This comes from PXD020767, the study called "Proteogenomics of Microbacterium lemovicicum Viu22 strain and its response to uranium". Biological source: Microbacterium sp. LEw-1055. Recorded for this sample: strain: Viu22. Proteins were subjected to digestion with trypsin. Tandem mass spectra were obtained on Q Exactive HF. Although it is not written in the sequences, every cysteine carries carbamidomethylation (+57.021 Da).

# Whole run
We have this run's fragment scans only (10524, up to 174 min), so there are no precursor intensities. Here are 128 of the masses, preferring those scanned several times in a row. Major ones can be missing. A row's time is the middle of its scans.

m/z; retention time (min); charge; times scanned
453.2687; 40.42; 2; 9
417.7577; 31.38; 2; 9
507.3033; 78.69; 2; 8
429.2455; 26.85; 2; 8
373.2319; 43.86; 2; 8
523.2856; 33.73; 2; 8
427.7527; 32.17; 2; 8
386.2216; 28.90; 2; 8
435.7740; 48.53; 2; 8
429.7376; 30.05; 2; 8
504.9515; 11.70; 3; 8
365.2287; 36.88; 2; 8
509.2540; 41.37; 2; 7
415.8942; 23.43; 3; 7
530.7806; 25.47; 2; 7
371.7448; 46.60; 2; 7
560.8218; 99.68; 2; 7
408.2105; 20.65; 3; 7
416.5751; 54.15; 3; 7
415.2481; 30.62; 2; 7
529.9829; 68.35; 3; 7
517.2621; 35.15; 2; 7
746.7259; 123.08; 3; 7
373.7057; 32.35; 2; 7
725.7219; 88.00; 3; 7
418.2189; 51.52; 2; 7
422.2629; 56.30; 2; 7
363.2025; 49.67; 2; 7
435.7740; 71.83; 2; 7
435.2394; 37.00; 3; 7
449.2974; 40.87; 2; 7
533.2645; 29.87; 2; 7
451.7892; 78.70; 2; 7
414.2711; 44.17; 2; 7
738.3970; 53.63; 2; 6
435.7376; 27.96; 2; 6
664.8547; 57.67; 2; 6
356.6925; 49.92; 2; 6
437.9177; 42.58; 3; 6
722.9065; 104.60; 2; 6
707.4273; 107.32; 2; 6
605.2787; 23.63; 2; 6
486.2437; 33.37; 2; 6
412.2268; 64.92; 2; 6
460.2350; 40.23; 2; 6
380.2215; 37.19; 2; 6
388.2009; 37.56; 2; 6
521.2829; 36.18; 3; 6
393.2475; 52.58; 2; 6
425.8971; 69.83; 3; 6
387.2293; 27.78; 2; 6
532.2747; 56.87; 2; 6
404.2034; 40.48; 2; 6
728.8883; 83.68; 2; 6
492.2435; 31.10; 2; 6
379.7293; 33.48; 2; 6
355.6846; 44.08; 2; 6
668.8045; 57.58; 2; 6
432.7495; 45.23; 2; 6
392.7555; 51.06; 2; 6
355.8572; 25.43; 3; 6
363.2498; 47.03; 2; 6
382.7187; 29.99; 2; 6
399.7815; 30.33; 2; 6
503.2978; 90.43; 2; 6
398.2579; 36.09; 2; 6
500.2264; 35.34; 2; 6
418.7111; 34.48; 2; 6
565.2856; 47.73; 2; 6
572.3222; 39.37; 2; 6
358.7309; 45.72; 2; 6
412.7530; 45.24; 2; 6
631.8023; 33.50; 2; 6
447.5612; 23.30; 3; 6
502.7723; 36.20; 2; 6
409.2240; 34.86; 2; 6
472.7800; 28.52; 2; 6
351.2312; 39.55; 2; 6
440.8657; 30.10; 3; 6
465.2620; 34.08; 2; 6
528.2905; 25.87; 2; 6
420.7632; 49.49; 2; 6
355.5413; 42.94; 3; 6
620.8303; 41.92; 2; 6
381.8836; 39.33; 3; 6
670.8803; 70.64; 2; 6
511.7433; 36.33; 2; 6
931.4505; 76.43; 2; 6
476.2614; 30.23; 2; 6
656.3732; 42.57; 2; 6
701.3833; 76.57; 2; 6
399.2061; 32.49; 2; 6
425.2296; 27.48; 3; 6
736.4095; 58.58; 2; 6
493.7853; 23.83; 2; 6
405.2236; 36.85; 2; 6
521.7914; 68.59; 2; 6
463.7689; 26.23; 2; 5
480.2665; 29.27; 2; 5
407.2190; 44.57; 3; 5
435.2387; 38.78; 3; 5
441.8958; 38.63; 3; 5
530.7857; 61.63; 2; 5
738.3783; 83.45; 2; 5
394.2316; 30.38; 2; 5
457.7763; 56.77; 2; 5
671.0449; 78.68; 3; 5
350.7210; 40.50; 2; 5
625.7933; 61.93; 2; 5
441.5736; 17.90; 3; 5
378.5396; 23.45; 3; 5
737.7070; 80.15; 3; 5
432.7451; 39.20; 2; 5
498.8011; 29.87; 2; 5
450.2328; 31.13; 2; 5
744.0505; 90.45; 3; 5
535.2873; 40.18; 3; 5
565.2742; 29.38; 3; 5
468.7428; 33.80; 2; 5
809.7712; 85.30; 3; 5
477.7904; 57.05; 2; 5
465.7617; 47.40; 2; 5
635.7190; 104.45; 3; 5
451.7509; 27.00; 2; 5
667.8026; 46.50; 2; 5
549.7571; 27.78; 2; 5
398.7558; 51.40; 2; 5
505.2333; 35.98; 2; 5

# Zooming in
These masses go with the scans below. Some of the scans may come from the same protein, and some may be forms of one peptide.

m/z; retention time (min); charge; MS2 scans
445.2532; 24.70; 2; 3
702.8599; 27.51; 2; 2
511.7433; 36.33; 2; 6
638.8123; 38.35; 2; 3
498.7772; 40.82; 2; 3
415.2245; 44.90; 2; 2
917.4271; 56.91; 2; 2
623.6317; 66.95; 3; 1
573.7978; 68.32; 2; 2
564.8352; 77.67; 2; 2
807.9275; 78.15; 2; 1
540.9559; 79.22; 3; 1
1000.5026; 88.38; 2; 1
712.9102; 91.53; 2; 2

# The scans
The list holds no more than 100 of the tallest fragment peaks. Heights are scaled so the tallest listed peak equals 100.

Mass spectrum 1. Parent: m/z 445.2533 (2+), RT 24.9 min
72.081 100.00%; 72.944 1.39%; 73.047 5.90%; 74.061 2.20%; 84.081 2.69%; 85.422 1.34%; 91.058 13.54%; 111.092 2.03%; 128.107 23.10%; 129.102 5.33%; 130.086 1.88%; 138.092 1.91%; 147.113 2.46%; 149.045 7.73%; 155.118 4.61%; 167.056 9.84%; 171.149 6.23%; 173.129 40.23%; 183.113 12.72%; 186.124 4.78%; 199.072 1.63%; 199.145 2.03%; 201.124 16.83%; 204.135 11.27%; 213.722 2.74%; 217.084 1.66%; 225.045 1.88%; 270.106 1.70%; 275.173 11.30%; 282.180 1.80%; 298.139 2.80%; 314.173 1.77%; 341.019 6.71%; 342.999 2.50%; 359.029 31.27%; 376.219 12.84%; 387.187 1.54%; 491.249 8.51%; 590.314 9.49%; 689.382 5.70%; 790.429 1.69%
Fragment annotation:
72.081  imm(V)
173.129  a2
201.124  b2
376.219  y4
183.113  b2-18
275.173  y3
204.135  y2
590.314  y6
491.249  y5
171.149  internal-VV-28
689.382  y7
129.102  y1-18
186.124  y2-18
84.081  imm(K-17)
147.113  y1
74.061  imm(T)
199.145  internal-VV
130.086  y1-17
282.180  b3-18
314.173  internal-VVD
790.429  y8
217.084  internal-DT
199.072  internal-DT-18
387.187  internal-VDTA
Shortlist:
- VTVVDTAGK - very strong, 99%

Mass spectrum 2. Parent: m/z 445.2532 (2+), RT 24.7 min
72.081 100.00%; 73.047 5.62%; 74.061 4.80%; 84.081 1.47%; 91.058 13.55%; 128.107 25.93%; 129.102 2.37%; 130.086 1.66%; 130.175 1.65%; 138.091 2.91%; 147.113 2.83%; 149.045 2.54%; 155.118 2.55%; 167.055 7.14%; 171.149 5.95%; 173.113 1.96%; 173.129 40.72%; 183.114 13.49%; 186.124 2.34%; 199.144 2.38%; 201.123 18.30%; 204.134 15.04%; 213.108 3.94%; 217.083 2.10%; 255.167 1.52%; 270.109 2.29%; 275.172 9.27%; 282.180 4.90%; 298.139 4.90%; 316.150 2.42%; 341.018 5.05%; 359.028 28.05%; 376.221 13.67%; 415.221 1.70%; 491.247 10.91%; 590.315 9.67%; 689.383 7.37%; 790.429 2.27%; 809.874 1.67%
Same precursor as scan 1 and at about the same time. The peaks in common include scan 1's y1, y2, y3, y4, y5, y6, y7 and y8.
Fragment annotation:
72.081  imm(V)
173.129  a2
201.123  b2
204.134  y2
376.221  y4
183.114  b2-18
491.247  y5
590.315  y6
275.172  y3
689.383  y7
171.149  internal-VV-28
282.180  b3-18
298.139  internal-VDT-18
74.061  imm(T)
147.113  y1
316.150  internal-VDT
199.144  internal-VV
129.102  y1-18
186.124  y2-18
790.429  y8
217.083  internal-DT
415.221  internal-TVVD
130.086  y1-17
84.081  imm(K-17)
Shortlist:
- VTVVDTAGK - very strong, 99%

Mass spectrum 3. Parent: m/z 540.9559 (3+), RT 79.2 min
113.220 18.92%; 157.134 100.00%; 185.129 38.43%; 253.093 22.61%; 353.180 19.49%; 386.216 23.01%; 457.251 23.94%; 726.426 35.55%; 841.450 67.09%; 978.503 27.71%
Fragment annotation:
157.134  a2
841.450  y9
185.129  b2
726.426  y8
978.503  y10
457.251  y5
386.216  y4
253.093  internal-HD
Shortlist:
- LALDVMHDGLVAGGPR - strong, 90%

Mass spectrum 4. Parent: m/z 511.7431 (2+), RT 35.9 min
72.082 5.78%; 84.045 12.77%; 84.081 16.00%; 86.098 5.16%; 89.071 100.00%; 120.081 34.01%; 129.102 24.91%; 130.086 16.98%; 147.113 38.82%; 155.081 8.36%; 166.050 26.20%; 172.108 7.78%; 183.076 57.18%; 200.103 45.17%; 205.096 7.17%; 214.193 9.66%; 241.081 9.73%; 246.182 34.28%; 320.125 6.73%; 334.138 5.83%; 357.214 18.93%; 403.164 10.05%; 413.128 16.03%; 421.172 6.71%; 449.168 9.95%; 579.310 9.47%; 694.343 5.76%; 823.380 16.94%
Fragment annotation:
183.076  b2-17
200.103  b2
147.113  y1
246.182  y2
120.081  imm(F)
129.102  y1-18
357.214  y3-18
130.086  y1-17
823.380  y7
84.081  imm(K-17)
84.045  imm(E-18)
449.168  internal-EDGF
579.310  y5
172.108  a2
205.096  internal-GF
320.125  internal-DGF
334.138  internal-GFE
72.082  imm(V)
694.343  y6
Shortlist:
- AQEDGFEVK - very strong, 99%

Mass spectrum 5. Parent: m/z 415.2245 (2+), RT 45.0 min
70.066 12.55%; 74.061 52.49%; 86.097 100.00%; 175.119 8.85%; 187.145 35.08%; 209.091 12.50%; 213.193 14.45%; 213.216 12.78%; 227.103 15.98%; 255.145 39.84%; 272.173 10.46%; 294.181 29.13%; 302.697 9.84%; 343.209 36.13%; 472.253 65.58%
Fragment annotation:
86.097  imm(L/I)
472.253  y4
74.061  imm(T)
255.145  y2-17
343.209  y3
227.103  b2-18
70.066  imm(P)
272.173  y2
175.119  y1
Shortlist:
- [Acetyl]-TTIEAPR - very strong, 99%

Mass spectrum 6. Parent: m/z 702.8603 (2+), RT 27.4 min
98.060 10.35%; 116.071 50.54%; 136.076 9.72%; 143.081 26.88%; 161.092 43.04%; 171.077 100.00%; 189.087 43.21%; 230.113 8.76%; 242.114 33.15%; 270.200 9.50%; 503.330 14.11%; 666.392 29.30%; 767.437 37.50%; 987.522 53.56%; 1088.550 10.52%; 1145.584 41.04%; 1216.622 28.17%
Fragment annotation:
171.077  b2-18
987.522  y8
189.087  b2
161.092  a2
1145.584  y10
767.437  y6
242.114  b3-18
666.392  y5
1216.622  y11
503.330  y4
136.076  imm(Y)
230.113  internal-TAG
Shortlist:
- STAGTGYTYVTRK - very strong, 99%

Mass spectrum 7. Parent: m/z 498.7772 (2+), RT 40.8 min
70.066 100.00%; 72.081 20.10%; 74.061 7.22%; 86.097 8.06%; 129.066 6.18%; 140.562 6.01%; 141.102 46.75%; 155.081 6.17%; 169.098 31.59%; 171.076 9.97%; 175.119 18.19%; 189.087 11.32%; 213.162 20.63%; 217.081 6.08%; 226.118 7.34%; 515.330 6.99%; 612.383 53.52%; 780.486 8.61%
Fragment annotation:
70.066  imm(P)
612.383  y6
141.102  internal-PA-28
169.098  internal-PA
213.162  internal-VL
72.081  imm(V)
175.119  y1
189.087  a2
86.097  imm(L/I)
226.118  internal-APG
74.061  a1
515.330  y5
129.066  internal-GA
155.081  internal-PG
217.081  b2
Shortlist:
- TDPAPGAVLR - strong, 90%

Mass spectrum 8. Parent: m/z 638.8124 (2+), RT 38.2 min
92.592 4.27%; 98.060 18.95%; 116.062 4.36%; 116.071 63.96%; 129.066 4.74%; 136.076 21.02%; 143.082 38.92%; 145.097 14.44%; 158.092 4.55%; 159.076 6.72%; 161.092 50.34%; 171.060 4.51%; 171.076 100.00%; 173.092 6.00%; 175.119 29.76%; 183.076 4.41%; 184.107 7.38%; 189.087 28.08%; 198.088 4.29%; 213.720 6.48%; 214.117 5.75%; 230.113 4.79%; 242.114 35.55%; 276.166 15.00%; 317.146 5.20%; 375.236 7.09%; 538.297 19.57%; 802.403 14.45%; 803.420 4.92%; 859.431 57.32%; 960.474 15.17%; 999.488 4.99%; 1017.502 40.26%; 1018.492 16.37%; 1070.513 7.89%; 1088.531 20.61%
Compared with scan 6, this peptide measures about 128.10 Da lighter. Shared peaks include scan 6's b2. Shifted by that mass: that scan's y4 to 375.236 (y3 here), y5 to 538.297 (y4 here), y8 to 859.431 (y7 here), y10 to 1017.502 (y9 here), y11 to 1088.531 (y10 here).
Fragment annotation:
171.076  b2-18
859.431  y7
161.092  a2
1017.502  y9
242.114  b3-18
175.119  y1
189.087  b2
136.076  imm(Y)
1088.531  y10
538.297  y4
960.474  y8
276.166  y2
802.403  y6
145.097  internal-TA-28
1070.513  y10-18
375.236  y3
159.076  internal-GT
173.092  internal-TA
317.146  b4
999.488  y9-18
230.113  internal-TAG
129.066  internal-AG
158.092  y1-17
Shortlist:
- STAGTGYTYVTR - very strong, 99%

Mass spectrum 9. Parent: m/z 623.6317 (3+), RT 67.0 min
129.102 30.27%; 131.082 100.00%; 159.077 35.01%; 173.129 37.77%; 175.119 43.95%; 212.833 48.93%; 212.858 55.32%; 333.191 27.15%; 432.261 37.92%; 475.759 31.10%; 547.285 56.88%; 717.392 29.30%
Fragment annotation:
131.082  a2
547.285  y5
175.119  y1
432.261  y4
159.077  b2
717.392  y7
333.191  y3
Shortlist:
- SAGFKDALSDCGLDVSAR - strong, 90%

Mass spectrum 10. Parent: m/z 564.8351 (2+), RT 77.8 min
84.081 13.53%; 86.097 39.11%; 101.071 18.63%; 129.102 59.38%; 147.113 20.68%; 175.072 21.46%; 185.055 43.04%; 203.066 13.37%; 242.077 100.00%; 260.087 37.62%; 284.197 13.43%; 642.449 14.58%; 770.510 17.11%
Fragment annotation:
242.077  b3-18
129.102  y1-18
185.055  b2-18
86.097  imm(L/I)
260.087  b3
175.072  a2
147.113  y1
101.071  imm(Q)
770.510  y7
642.449  y6
84.081  imm(K-17)
284.197  internal-VIA
203.066  b2
Shortlist:
- DSGVQVVIALK - very strong, 99%

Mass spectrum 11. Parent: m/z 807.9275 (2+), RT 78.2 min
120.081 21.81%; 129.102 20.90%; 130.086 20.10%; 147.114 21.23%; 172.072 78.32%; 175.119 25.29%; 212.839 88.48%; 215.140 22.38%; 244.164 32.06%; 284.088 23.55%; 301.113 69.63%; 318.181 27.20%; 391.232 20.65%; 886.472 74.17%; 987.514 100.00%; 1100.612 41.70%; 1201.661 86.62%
Fragment annotation:
987.514  y11
1201.661  y13
172.072  b2
886.472  y10
301.113  b3
1100.612  y12
175.119  y1
284.088  b3-17
215.140  internal-IT
Shortlist:
- GNEITLTGEAAAVAAAR - strong, 90%

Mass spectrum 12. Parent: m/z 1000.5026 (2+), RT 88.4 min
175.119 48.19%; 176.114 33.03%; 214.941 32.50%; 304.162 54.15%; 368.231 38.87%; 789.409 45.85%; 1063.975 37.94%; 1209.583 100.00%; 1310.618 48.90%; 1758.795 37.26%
Fragment annotation:
1209.583  y11
304.162  y2
1310.618  y12
175.119  y1
789.409  y7
1758.795  y16
Shortlist:
- KIGDLYTSFADTAAIEER - strong, 90%

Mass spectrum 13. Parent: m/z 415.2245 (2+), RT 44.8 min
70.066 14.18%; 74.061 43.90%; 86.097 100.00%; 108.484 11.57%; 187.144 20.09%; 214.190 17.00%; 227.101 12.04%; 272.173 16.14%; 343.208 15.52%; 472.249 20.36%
The same precursor as scan 5 and at about the same time. Recurring here: scan 5's y2, y3 and y4.
Fragment annotation:
86.097  imm(L/I)
74.061  imm(T)
472.249  y4
272.173  y2
343.208  y3
70.066  imm(P)
227.101  b2-18
Shortlist:
- [Acetyl]-TTIEAPR - very strong, 99%

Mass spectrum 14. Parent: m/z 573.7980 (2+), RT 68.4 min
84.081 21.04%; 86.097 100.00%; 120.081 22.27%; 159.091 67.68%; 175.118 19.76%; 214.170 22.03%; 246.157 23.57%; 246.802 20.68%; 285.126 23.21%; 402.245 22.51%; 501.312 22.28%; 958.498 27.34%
Fragment annotation:
159.091  imm(W)
958.498  y9
246.157  y2
402.245  y4
501.312  y5
175.118  y1
Shortlist:
- TSGWDVVGVAR - very strong, 99%

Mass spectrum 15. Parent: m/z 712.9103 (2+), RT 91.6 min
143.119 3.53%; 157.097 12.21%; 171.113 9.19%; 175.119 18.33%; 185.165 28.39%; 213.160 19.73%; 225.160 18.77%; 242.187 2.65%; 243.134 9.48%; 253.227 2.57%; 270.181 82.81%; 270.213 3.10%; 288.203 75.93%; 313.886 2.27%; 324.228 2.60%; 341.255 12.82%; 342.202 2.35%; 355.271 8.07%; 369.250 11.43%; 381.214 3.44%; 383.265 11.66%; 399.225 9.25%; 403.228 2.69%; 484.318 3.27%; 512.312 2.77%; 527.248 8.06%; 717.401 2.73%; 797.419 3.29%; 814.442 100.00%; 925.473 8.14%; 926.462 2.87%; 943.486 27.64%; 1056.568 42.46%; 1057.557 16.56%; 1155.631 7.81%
Fragment annotation:
814.442  y7
270.181  b3
288.203  y2
1056.568  y9
185.165  internal-LV-28
943.486  y8
213.160  internal-LV
175.119  y1
341.255  a4
157.097  b2
383.265  internal-GLVL
369.250  b4
243.134  internal-LE
171.113  internal-GL
925.473  y8-18
527.248  internal-PSNLD
1155.631  y10
143.119  internal-GL-28
797.419  y7-17
926.462  y8-17
403.228  y3
242.187  a3
342.202  internal-VLE
Shortlist:
- VGLVLEPSNLDIR - very strong, 99%

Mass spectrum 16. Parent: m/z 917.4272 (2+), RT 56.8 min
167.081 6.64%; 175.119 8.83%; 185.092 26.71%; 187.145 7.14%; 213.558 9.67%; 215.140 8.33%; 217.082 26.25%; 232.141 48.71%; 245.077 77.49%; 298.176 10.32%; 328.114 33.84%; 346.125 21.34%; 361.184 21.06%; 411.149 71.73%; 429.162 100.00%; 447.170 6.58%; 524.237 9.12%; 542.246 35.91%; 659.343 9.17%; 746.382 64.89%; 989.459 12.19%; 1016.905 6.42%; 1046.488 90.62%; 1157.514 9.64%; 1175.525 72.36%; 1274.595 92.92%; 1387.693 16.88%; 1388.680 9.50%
Fragment annotation:
429.162  b4-18
1274.595  y13
1046.488  y11
245.077  b2
1175.525  b12
746.382  y7
232.141  y2
542.246  b5-18
328.114  b3-18
217.082  a2
346.125  b3
361.184  y3
1387.693  y14
989.459  y10
1157.514  b12-18
659.343  y6
175.119  y1
215.140  internal-TI
187.145  internal-TI-28
447.170  b4
Shortlist:
- DETTIVEGAGDSGQIEGR - very strong, 99%

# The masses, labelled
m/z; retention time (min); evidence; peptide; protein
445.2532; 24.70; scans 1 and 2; VTVVDTAGK; -
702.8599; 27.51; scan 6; STAGTGYTYVTRK; rpmG
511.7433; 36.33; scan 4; AQEDGFEVK; ilvC
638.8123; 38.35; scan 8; STAGTGYTYVTR; rpmG
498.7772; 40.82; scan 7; TDPAPGAVLR; -
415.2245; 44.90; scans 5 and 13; [Acetyl]-TTIEAPR; -
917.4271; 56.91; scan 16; DETTIVEGAGDSGQIEGR; -
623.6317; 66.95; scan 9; SAGFKDALSDCGLDVSAR; -
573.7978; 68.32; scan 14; TSGWDVVGVAR; -
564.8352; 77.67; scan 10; DSGVQVVIALK; ilvC
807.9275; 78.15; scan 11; GNEITLTGEAAAVAAAR; -
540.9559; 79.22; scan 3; LALDVMHDGLVAGGPR; -
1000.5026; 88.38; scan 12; KIGDLYTSFADTAAIEER; -
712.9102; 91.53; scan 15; VGLVLEPSNLDIR; -

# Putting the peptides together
- Scans 4 and 10: 2 peptides of Ketol-acid reductoisomerase (NADP(+)) (ilvC, A0A147F7R1, Microbacterium testaceum). These scans cover residues 38-48 and 57-65 of its 341 residues.
- Scans 6 and 8: 2 peptides of Large ribosomal subunit protein bL33 (rpmG, A0A147F100, Microbacterium testaceum). These scans cover residues 16-28 of its 56 residues.